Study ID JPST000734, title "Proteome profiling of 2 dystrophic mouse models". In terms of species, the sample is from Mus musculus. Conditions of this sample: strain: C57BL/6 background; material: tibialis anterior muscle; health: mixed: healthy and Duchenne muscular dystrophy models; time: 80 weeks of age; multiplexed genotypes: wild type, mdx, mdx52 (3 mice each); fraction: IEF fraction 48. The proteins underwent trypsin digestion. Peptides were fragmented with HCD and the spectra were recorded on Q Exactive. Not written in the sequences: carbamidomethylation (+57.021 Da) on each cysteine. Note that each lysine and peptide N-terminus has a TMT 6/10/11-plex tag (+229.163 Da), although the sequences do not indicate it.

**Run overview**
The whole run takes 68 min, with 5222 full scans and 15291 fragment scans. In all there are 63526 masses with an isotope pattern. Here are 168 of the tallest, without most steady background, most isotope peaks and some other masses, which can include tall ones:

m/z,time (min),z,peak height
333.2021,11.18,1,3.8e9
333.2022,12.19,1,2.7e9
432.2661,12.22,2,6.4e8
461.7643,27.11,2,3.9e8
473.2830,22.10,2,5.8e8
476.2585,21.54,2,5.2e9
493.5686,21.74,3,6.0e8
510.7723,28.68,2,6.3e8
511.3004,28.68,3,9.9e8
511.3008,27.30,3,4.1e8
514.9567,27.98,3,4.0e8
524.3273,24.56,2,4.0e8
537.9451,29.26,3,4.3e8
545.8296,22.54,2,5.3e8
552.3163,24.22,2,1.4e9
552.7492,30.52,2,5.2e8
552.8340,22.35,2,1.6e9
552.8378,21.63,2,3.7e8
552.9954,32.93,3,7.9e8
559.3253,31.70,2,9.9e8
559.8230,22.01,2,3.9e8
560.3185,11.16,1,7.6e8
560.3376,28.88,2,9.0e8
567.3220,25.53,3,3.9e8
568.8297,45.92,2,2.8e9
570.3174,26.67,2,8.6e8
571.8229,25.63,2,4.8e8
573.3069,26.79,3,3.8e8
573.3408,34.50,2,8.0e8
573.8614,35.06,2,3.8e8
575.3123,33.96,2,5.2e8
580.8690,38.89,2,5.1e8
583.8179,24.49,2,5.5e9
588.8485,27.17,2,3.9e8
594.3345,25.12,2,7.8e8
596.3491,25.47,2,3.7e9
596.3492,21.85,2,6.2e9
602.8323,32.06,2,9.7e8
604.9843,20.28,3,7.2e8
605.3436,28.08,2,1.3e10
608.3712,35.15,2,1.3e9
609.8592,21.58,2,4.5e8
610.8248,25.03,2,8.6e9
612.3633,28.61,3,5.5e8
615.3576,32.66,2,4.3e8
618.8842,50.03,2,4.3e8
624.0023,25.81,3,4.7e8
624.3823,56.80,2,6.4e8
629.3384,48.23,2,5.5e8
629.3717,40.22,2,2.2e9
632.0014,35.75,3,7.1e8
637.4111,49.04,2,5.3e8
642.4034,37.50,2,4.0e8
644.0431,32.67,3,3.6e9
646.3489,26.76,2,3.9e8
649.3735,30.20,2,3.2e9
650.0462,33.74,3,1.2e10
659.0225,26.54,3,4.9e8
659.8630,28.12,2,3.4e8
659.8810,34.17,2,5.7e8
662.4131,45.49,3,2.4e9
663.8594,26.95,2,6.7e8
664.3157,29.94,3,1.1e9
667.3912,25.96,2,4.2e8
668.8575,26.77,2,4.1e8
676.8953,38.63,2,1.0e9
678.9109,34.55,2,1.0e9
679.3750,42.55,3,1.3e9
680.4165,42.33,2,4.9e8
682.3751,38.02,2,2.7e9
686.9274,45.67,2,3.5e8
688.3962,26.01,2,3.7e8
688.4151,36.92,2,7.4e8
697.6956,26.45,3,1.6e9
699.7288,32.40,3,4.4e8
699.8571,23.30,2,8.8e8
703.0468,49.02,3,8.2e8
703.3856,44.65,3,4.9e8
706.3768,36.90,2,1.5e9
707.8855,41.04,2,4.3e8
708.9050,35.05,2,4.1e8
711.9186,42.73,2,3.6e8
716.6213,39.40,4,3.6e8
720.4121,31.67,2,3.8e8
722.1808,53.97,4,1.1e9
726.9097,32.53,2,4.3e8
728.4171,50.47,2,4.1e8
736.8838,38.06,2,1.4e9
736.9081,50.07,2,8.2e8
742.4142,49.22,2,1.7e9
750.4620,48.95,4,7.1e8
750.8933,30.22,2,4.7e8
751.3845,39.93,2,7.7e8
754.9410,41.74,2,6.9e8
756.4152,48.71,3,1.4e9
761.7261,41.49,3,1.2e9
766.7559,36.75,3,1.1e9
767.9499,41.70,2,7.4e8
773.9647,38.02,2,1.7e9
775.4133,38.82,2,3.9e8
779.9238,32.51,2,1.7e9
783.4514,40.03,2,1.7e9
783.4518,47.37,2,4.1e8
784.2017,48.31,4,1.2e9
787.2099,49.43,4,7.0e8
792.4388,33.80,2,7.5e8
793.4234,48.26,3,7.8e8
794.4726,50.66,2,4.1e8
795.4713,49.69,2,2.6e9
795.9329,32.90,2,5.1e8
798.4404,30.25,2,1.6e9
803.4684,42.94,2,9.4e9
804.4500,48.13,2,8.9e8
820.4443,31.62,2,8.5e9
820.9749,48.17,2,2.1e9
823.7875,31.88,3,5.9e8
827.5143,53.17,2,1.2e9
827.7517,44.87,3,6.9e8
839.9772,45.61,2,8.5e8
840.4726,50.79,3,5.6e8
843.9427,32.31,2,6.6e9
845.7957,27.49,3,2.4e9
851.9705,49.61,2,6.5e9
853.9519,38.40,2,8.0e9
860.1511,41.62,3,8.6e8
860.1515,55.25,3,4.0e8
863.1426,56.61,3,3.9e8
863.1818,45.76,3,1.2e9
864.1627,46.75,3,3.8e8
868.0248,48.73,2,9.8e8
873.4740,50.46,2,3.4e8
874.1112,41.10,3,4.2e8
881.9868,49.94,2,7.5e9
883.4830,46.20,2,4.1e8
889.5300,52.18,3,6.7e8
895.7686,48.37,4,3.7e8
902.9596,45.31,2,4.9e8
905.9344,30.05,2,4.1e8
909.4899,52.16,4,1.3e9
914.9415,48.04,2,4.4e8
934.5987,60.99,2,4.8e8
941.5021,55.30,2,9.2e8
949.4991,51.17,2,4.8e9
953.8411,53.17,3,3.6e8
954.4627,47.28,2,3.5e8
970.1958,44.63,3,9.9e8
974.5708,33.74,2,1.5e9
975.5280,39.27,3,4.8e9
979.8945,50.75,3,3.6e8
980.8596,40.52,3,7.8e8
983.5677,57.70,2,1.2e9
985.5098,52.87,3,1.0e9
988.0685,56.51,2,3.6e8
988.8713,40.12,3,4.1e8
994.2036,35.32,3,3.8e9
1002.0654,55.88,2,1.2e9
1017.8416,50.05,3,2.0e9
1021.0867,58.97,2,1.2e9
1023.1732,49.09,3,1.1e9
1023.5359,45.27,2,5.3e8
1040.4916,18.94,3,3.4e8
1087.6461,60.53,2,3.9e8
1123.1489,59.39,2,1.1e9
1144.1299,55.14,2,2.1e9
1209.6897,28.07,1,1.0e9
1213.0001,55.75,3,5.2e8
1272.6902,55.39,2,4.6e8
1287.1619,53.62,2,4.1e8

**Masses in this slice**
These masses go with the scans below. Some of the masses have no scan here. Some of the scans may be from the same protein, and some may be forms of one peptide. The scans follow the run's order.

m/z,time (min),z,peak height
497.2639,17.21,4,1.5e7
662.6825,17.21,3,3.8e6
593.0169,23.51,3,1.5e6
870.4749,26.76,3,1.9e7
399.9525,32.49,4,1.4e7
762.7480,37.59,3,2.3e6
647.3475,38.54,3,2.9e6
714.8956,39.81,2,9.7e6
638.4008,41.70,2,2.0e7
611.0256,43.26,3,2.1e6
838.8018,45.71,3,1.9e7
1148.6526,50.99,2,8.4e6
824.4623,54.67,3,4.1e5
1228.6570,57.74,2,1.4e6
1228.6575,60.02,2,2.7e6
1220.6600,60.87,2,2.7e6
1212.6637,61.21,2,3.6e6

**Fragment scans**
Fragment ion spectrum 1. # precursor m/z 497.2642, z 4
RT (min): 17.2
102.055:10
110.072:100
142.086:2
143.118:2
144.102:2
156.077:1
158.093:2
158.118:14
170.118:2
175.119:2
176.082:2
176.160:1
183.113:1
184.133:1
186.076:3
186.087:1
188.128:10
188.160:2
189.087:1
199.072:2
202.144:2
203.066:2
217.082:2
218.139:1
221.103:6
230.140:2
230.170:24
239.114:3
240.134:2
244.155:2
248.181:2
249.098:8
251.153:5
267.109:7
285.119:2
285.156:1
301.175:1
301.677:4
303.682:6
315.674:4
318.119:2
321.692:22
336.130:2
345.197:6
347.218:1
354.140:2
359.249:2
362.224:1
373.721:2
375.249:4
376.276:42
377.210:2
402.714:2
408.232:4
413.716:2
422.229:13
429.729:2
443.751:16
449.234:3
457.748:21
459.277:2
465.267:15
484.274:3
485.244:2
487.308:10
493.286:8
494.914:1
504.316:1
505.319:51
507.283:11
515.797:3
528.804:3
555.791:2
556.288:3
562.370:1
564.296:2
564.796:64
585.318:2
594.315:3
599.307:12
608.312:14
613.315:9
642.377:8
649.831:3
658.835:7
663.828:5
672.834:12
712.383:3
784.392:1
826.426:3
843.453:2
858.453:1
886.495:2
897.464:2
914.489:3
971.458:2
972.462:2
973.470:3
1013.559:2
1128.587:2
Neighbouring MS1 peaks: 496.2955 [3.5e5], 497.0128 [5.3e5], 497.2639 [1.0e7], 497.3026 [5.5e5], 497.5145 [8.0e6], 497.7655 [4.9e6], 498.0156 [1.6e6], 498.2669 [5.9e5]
Rank 1: DREVNAVDSEHEK (confidence 99%)
Fragment assignments: 102.06 immonium E; 110.07 immonium H; 158.09 int(NA-CO); 186.09 int(NA); 189.09 int(SE-CO); 199.07 int(SE-H2O); 203.07 int(DS); 217.08 int(SE); 230.17 intact tag; 239.11 int(EH-CO); 244.16 y(2)-H2O^2; 249.10 int(EH-H2O); 251.15 b(2)^2; 267.11 int(EH); 285.16 int(VNA); 315.67 b(3)^2; 321.69 y(3)^2; 336.13 int(SEH-H2O); 345.20 b(1); 354.14 int(SEH); 359.25 y(1)-NH3; 376.28 y(1); 377.21 y(4)-H2O^2; 413.72 b(5)-NH3^2; 422.23 b(5)^2; 429.73 y(5)^2; 449.23 b(6)-NH3^2; 457.75 b(6)^2; 484.27 b(2)-NH3; 487.31 y(2)-H2O; 505.32 y(2); 507.28 b(7)^2; 555.79 b(8)-H2O^2; 556.29 b(8)-NH3^2; 564.80 b(8)^2; 599.31 b(9)-H2O^2; 608.31 b(9)^2; 613.32 b(3)-NH3; 642.38 y(3); 663.83 b(10)-H2O^2; 672.83 b(10)^2; 712.38 b(4)-NH3; 826.43 b(5)-NH3; 843.45 b(5); 858.45 y(5); 886.50 a(6); 897.46 b(6)-NH3; 914.49 b(6); 973.47 y(6); 1013.56 b(7); 1128.59 b(8)

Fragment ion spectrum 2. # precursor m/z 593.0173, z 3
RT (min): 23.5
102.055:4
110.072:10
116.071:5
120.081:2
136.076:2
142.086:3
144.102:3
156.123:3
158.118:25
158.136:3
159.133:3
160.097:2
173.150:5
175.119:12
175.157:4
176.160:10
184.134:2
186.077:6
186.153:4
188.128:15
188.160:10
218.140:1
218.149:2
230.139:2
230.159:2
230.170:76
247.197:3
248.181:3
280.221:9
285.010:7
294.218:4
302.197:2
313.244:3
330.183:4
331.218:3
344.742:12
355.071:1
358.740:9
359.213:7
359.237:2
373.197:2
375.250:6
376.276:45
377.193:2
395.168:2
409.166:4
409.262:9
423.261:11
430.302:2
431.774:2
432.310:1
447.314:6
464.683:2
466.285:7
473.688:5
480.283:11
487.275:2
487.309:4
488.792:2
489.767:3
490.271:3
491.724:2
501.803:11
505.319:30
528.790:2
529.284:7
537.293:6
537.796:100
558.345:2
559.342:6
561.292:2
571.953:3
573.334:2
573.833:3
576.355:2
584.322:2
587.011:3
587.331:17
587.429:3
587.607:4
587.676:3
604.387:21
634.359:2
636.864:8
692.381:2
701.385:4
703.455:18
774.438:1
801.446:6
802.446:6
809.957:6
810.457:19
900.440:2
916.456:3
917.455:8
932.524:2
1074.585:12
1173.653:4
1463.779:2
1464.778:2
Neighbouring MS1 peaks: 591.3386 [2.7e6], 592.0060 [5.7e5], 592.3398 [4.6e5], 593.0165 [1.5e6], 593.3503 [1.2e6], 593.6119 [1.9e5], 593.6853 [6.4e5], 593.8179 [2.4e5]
Rank 1: KEENDVVEK (confidence 99%)
Fragment assignments: 102.06 immonium E; 230.17 intact tag; 294.22 b(1)^2; 358.74 b(2)^2; 376.28 y(1); 423.26 b(3)^2; 480.28 b(4)^2; 487.31 y(2)-H2O; 505.32 y(2); 528.79 b(5)-H2O^2; 529.28 b(5)-NH3^2; 537.80 b(5)^2; 587.01 prec-H2O^3; 587.33 b(6)^2; 587.43 b(1); 604.39 y(3); 636.86 b(7)^2; 692.38 b(8)-H2O^2; 701.39 b(8)^2; 703.46 y(4); 932.52 y(6); 1074.59 b(5); 1173.65 b(6)

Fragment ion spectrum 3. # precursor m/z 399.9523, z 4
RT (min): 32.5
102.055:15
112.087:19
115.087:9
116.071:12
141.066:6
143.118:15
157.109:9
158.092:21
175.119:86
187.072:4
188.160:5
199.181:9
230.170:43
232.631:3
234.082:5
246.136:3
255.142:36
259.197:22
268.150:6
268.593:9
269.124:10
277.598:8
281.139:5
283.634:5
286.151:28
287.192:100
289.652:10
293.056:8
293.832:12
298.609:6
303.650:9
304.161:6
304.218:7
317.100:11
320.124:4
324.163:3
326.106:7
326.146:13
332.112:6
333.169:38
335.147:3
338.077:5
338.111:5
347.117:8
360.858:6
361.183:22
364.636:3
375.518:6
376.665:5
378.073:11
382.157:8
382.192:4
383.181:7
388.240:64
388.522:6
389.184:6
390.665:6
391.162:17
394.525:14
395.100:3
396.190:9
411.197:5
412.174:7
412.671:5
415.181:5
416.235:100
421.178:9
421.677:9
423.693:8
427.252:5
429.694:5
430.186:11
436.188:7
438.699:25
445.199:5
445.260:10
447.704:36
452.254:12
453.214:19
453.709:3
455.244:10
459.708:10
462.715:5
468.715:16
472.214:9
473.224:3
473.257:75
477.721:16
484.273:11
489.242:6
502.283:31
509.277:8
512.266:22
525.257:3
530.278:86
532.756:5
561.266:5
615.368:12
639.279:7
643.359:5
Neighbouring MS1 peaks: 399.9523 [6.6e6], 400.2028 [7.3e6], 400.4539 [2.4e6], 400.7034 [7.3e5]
Rank 1: no confident match

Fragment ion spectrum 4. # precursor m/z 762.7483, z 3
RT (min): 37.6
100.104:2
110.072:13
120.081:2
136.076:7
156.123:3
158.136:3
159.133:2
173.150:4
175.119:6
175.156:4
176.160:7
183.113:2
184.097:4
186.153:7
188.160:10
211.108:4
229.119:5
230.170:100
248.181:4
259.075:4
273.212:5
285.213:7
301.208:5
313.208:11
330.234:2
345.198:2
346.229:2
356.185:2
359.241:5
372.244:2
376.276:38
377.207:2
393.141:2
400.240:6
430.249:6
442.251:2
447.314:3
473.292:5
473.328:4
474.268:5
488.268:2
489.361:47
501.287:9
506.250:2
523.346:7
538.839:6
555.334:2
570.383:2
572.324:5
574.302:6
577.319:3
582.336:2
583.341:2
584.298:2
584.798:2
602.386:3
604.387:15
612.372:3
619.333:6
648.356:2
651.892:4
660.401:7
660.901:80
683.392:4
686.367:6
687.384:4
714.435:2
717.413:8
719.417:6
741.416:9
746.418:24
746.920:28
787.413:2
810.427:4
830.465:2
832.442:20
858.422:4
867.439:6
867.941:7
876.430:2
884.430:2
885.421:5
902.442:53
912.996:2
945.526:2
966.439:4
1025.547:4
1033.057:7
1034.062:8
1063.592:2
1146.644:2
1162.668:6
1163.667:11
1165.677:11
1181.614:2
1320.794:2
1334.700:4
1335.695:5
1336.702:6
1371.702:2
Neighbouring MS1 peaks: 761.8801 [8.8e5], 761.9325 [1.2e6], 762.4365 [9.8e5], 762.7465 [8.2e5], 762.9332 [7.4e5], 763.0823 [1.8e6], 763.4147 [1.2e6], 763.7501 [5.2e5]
Rank 1: M[+15.9949]STANTDPFKDDLK (confidence 99%)
Fragment assignments: 120.08 immonium F; 230.17 intact tag; 376.28 y(1); 377.21 b(1); 400.24 b(2)-CH4SO; 489.36 y(2); 501.29 b(3)-CH4SO; 538.84 y(5)^2; 572.32 b(4)-CH4SO; 602.39 int(PFK); 604.39 y(3); 612.37 y(6)^2; 651.89 y(7)-H2O^2; 660.90 y(7)^2; 686.37 b(5)-CH4SO; 717.41 int(DPFK); 719.42 y(4); 741.42 prec-CH4SO^3; 787.41 b(6)-CH4SO; 832.44 int(PFKDD); 902.44 b(7)-CH4SO; 945.53 int(PFKDDL); 966.44 b(7); 1320.79 y(7)
Further peaks fit a co-eluting peptide: DTQLHLDDALR [z=2] - 175.12 y(1); 359.24 y(3); 474.27 y(4); 574.30 b(3); 687.38 b(4)

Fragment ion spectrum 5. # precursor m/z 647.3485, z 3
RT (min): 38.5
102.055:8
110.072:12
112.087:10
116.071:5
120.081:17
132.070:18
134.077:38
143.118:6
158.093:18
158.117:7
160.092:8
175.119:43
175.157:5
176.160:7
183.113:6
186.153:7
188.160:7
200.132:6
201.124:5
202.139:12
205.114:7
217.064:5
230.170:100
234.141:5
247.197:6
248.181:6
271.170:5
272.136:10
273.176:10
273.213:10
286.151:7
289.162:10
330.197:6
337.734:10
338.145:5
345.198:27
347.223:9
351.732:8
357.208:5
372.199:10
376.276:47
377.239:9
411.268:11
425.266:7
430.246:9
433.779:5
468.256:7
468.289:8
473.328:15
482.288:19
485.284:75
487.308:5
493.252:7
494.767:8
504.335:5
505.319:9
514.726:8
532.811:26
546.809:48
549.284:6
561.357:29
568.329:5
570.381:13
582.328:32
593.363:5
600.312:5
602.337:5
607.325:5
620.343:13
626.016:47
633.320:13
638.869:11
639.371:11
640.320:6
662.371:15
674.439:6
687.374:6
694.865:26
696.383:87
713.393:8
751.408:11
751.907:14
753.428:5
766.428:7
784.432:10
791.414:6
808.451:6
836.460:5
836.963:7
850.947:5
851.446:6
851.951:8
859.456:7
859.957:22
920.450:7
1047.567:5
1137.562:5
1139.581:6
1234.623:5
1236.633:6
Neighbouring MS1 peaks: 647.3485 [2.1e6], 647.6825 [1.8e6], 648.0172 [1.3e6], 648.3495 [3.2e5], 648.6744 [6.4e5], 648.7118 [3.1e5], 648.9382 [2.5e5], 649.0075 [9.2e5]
Rank 1: DKFNEALDIM[+15.9949]NR (confidence 99%)
Fragment assignments: 102.06 immonium E; 112.09 immonium R-NH3; 120.08 immonium F; 158.09 y(1)-NH3; 175.12 y(1); 230.17 intact tag; 272.14 y(2)-NH3; 289.16 y(2); 345.20 b(1); 351.73 b(2)^2; 372.20 y(3)-CH4SO; 425.27 b(3)^2; 482.29 b(4)^2; 485.28 y(4)-CH4SO; 546.81 b(5)^2; 549.28 y(4); 582.33 b(6)^2; 600.31 y(5)-CH4SO; 626.02 prec-CH4SO^3; 638.87 b(7)^2; 639.37 b(7)^2 isotope; 687.37 b(8)-H2O^2; 696.38 b(8)^2; 713.39 y(6)-CH4SO; 784.43 y(7)-CH4SO

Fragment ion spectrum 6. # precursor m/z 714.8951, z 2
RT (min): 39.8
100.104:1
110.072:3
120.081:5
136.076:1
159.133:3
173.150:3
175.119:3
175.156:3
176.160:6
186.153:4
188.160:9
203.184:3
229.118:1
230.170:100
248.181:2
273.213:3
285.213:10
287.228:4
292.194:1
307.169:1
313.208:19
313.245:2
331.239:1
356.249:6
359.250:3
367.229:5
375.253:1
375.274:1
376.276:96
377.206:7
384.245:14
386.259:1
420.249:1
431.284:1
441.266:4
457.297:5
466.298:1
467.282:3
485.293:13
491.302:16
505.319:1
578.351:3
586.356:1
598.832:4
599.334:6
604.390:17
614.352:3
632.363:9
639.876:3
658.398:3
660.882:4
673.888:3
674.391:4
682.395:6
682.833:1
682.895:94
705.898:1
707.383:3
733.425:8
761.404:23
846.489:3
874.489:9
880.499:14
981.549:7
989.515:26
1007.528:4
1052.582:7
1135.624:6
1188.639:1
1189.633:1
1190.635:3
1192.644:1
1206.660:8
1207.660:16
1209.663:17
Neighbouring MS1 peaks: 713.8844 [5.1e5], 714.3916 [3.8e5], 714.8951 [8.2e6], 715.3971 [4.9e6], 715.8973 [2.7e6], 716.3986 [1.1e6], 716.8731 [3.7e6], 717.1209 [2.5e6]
Rank 1: M[+15.9949]ATFEIDK (confidence 99%)
Fragment assignments: 120.08 immonium F; 230.17 intact tag; 359.25 y(1)-NH3; 376.28 y(1); 377.21 b(1); 384.25 b(2)-CH4SO; 420.25 a(2); 485.29 b(3)-CH4SO; 491.30 y(2); 604.39 y(3); 632.36 b(4)-CH4SO; 682.90 prec-CH4SO^2; 733.43 y(4); 761.40 b(5)-CH4SO; 874.49 b(6)-CH4SO; 880.50 y(5); 981.55 y(6); 989.52 b(7)-CH4SO; 1052.58 y(7)

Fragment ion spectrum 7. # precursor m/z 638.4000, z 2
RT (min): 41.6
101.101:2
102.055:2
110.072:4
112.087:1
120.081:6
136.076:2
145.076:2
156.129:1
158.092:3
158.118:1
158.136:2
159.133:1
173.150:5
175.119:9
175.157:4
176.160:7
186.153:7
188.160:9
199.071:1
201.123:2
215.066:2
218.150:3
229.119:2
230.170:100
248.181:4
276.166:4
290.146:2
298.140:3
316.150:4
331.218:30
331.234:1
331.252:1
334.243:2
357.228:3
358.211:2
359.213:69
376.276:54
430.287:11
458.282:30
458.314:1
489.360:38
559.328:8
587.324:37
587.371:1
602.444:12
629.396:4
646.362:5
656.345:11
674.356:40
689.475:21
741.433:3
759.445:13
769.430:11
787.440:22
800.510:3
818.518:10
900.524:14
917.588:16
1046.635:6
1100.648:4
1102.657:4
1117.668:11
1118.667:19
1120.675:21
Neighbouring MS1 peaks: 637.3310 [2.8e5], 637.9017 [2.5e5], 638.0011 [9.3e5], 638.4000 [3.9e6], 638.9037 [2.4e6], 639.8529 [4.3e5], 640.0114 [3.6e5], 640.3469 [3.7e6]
Rank 1: EVESILK (confidence 85%); else EVESLIK (confidence 15%)
Fragment assignments (first sequence): 102.06 immonium E; 201.12 int(SI); 229.12 int(VE); 230.17 intact tag; 298.14 int(VES-H2O); 316.15 int(VES); 331.22 a(1); 359.21 b(1); 376.28 y(1); 430.29 a(2); 458.28 b(2); 489.36 y(2); 559.33 a(3); 587.32 b(3); 602.44 y(3); 629.40 prec-H2O^2; 646.36 a(4); 656.35 b(4)-H2O; 674.36 b(4); 689.48 y(4); 759.45 a(5); 769.43 b(5)-H2O; 787.44 b(5); 800.51 y(5)-H2O; 818.52 y(5); 900.52 b(6); 917.59 y(6)

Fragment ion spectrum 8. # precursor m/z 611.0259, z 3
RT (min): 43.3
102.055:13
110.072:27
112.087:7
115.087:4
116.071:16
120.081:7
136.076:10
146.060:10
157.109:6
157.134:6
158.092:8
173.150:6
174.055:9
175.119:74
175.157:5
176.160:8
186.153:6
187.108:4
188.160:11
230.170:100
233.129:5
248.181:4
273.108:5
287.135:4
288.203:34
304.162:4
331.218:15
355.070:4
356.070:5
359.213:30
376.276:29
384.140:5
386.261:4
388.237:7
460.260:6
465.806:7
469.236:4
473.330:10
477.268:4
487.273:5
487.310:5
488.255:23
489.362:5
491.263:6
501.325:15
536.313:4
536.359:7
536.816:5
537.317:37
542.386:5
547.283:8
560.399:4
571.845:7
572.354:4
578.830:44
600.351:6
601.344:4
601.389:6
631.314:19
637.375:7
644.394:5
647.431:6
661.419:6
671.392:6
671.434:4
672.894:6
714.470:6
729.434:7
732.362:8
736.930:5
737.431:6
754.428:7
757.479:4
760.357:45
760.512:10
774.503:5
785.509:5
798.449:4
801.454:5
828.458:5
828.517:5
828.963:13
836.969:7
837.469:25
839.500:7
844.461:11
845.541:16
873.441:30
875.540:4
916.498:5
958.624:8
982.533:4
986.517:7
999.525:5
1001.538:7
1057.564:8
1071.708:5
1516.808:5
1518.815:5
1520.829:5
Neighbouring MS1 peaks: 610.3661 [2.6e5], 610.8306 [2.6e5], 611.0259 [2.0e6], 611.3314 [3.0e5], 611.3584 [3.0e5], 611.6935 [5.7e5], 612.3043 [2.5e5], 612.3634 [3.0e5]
Rank 1: none found

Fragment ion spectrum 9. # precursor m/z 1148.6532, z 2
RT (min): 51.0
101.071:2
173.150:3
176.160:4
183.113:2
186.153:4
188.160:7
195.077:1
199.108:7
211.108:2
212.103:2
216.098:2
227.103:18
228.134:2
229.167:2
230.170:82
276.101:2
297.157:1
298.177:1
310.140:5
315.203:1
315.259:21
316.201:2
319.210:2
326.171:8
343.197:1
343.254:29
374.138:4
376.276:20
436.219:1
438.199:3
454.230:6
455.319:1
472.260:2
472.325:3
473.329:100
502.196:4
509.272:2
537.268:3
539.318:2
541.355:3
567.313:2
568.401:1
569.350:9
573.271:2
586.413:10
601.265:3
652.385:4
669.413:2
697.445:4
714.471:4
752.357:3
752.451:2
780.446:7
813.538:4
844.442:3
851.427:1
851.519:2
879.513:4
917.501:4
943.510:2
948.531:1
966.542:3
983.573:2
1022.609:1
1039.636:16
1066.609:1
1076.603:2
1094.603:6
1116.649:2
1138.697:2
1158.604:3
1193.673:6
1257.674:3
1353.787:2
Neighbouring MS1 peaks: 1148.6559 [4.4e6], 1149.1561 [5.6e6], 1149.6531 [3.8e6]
Rank 1: LPEM[+15.9949]QVSQVPEVQLPK (confidence 99%)
Fragment assignments: 101.07 immonium Q; 199.11 int(PE-CO); 216.10 int(SQ); 227.10 int(PE); 228.13 int(QV); 230.17 intact tag; 276.10 int(M[+15.9949]Q); 315.26 a(1); 326.17 int(VPE); 343.25 b(1); 374.14 int(PEM[+15.9949]); 376.28 y(1); 454.23 int(QVPE); 455.32 y(2)-H2O; 473.33 y(2); 502.20 int(PEM[+15.9949]Q); 541.36 a(3); 567.31 int(PEVQL); 568.40 y(3)-H2O; 569.35 b(3); 586.41 y(3); 601.27 int(PEM[+15.9949]QV); 652.39 b(4)-CH4SO; 697.45 y(4)-NH3; 714.47 y(4); 780.45 b(5)-CH4SO; 813.54 y(5); 844.44 b(5); 879.51 b(6)-CH4SO; 943.51 b(6); 966.54 b(7)-CH4SO; 1022.61 y(7)-NH3; 1039.64 y(7); 1094.60 b(8)-CH4SO; 1116.65 prec-CH4SO^2; 1138.70 y(8); 1158.60 b(8); 1193.67 b(9)-CH4SO; 1257.67 b(9); 1353.79 y(10)

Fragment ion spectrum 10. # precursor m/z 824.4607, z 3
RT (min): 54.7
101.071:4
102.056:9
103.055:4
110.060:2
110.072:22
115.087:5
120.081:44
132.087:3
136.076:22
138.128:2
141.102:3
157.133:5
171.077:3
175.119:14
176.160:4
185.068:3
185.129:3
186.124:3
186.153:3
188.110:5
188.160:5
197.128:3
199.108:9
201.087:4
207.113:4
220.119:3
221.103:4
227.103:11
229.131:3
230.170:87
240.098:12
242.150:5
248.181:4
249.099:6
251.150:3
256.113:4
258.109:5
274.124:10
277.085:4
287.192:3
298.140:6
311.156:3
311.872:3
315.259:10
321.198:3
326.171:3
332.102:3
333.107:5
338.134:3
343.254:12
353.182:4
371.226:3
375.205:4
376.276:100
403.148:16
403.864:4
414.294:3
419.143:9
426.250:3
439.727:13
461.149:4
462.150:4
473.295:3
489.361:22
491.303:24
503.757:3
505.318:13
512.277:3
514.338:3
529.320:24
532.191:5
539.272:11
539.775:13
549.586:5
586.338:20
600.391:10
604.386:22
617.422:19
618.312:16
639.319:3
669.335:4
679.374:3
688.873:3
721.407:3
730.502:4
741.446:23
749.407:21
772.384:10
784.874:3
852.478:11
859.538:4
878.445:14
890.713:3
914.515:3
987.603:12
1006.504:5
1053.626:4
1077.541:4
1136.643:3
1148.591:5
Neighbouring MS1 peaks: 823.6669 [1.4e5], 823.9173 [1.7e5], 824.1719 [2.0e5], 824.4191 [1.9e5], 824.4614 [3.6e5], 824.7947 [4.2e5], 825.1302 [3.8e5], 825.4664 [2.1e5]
Rank 1: IADGYEQAARIAIQHLDK selected as M+1 (confidence 55%); else IADGYEQAARIAIQ[+0.9840]HLDK (confidence 30%)
Fragment assignments (first sequence): 101.07 immonium Q; 102.06 immonium E; 110.07 immonium H; 136.08 immonium Y; 230.17 intact tag; 315.26 a(1); 343.25 b(1); 371.23 y(4)^2; 376.28 y(1); 414.29 b(2); 426.25 y(5)-H2O^2; 473.30 y(2)-H2O; 491.30 y(2); 529.32 b(3); 586.34 b(4); 604.39 y(3); 721.41 a(5); 741.45 y(4); 749.41 b(5); 852.48 y(5)-NH3; 878.45 b(6); 1006.50 b(7); 1053.63 y(7); 1077.54 b(8)

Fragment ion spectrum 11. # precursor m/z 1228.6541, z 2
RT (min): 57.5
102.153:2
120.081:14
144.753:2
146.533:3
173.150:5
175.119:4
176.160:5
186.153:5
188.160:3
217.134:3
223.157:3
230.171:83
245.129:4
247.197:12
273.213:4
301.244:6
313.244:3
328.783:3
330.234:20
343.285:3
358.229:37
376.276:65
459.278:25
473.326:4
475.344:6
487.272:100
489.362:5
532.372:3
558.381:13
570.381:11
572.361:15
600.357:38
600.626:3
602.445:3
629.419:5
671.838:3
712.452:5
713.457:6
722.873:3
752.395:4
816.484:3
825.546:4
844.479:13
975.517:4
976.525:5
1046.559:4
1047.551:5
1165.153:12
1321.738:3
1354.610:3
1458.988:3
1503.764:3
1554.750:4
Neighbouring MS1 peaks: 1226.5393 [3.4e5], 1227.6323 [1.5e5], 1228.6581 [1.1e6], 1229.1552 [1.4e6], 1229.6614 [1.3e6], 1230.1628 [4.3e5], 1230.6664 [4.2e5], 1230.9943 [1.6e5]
Rank 1: QELPFMATENIIM[+15.9949]AM[+15.9949]VK (confidence 99%)
Fragment assignments: 120.08 immonium F; 217.13 int(PF-CO); 230.17 intact tag; 245.13 int(PF); 330.23 a(1); 358.23 b(1); 376.28 y(1); 459.28 a(2); 475.34 y(2); 487.27 b(2); 558.38 y(3)-CH4SO; 572.36 a(3); 600.36 b(3); 629.42 y(4)-CH4SO; 816.48 a(5); 844.48 b(5); 975.52 b(6); 976.53 y(15)-H2O^2; 1046.56 b(7); 1503.76 b(11)

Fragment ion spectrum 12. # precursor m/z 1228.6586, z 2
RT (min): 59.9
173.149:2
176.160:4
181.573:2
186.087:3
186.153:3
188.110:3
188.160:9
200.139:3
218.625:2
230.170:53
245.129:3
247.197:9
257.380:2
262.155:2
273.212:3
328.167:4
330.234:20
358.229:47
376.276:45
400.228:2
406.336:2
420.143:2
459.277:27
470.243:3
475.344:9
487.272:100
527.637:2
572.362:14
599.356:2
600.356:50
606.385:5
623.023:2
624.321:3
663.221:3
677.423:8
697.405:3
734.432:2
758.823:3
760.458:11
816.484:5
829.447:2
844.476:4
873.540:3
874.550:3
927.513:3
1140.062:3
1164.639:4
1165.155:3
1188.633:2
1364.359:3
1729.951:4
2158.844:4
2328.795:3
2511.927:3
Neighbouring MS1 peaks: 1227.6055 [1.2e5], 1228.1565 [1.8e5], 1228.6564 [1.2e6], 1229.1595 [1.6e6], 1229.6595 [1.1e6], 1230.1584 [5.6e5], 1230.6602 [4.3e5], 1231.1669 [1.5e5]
Same precursor as scan 11, but 2 min later. A modification may sit on another residue here, which would move the fragments between the two sites. Shared peaks include scan 11's b(1), b(2), b(3), b(5), y(1) and y(2).
Rank 1: QELPFM[+15.9949]ATENIIM[+15.9949]AMVK (confidence 99%)
Fragment assignments: 230.17 intact tag; 245.13 int(PF); 330.23 a(1); 358.23 b(1); 376.28 y(1); 459.28 a(2); 470.24 b(2)-NH3; 475.34 y(2); 487.27 b(2); 572.36 a(3); 600.36 b(3); 606.39 y(3); 677.42 y(4); 697.41 b(4); 760.46 y(5)-CH4SO; 816.48 a(5); 844.48 b(5); 873.54 y(6)-CH4SO; 927.51 b(6)-CH4SO

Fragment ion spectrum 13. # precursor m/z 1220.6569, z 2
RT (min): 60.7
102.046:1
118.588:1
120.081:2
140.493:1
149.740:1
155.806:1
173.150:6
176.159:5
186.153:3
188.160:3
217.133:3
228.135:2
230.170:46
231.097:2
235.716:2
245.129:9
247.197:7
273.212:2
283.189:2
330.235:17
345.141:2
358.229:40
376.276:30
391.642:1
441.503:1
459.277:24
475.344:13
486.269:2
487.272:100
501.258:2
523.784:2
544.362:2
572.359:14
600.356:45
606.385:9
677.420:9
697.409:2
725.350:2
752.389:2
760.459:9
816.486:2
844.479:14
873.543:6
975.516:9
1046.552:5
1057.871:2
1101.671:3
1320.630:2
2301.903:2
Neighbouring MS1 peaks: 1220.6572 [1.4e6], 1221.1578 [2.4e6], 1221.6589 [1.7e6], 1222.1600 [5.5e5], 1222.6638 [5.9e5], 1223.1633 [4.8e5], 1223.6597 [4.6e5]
Against scan 11, the neutral mass is about 15.99 Da lighter. The peaks in common include that scan's b(1), b(2), b(3), b(5), b(6), b(7), y(1) and y(2).
Rank 1: QELPFMATENIIM[+15.9949]AMVK (confidence 99%)
Fragment assignments: 120.08 immonium F; 217.13 int(PF-CO); 228.14 int(NI); 230.17 intact tag; 231.10 int(TE); 245.13 int(PF); 330.24 a(1); 345.14 int(TEN); 358.23 b(1); 376.28 y(1); 459.28 a(2); 475.34 y(2); 487.27 b(2); 572.36 a(3); 600.36 b(3); 606.39 y(3); 677.42 y(4); 697.41 b(4); 760.46 y(5)-CH4SO; 816.49 a(5); 844.48 b(5); 873.54 y(6)-CH4SO; 975.52 b(6); 1046.55 b(7)

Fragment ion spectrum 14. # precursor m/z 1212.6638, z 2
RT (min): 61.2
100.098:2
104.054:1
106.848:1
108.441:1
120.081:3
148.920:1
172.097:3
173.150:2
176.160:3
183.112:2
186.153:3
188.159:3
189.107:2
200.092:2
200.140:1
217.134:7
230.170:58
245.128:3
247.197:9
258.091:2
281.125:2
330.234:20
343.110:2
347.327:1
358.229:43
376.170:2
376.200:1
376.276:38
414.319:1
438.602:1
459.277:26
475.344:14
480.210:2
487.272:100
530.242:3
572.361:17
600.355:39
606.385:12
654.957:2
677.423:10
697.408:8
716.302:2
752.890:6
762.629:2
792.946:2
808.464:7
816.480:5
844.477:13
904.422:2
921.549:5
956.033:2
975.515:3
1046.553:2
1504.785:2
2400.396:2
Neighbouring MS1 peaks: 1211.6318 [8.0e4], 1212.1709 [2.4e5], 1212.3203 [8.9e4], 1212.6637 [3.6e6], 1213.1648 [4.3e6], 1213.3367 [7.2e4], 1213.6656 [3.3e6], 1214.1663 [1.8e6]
Against scan 13, this peptide measures about 15.99 Da lighter. Recurring here: that scan's b(4), b(5), b(6), b(7), y(1), y(2), y(3) and y(4).
Rank 1: QELPFMATENIIMAMVK (confidence 99%)
Fragment assignments: 104.05 immonium M; 120.08 immonium F; 217.13 int(PF-CO); 230.17 intact tag; 245.13 int(PF); 330.23 a(1); 358.23 b(1); 376.17 int(PFM); 376.28 y(1); 459.28 a(2); 475.34 y(2); 487.27 b(2); 572.36 a(3); 600.36 b(3); 606.39 y(3); 677.42 y(4); 697.41 b(4); 808.46 y(5); 816.48 a(5); 844.48 b(5); 921.55 y(6); 975.52 b(6); 1046.55 b(7)

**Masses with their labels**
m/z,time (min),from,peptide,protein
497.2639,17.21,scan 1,DREVNAVDSEHEK,Ide
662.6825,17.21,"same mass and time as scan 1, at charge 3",DREVNAVDSEHEK,Ide
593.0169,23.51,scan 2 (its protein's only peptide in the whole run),KEENDVVEK,Snx8 (rests on one peptide)
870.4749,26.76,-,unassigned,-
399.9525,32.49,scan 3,unassigned,-
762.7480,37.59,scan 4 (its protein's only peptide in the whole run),M[+15.9949]STANTDPFKDDLK,Tubgcp2 (rests on one peptide)
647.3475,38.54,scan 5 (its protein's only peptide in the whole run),DKFNEALDIM[+15.9949]NR,Tfip11 (rests on one peptide)
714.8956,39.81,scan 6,M[+15.9949]ATFEIDK,Ide
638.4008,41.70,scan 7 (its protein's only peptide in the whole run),EVESILK,Bnip3 (rests on one peptide)
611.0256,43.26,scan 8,unassigned,-
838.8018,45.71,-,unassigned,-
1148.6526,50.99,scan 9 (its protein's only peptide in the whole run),LPEM[+15.9949]QVSQVPEVQLPK,Prx (rests on one peptide)
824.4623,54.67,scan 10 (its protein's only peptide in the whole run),IADGYEQAARIAIQHLDK selected as M+1 (uncertain),Cct5 (rests on one peptide)
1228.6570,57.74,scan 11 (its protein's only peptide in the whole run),QELPFMATENIIM[+15.9949]AM[+15.9949]VK,Adsl (rests on one peptide)
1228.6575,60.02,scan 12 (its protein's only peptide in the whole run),QELPFM[+15.9949]ATENIIM[+15.9949]AMVK,Adsl (rests on one peptide)
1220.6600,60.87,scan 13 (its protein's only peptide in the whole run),QELPFMATENIIM[+15.9949]AMVK,Adsl (rests on one peptide)
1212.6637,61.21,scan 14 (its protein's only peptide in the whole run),QELPFMATENIIMAMVK,Adsl (rests on one peptide)

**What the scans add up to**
- Scans 1 and 6: 2 peptides of Insulin-degrading enzyme (Ide, Q9JHR7). These scans cover residues 180-192 and 649-656 of its 1019 residues.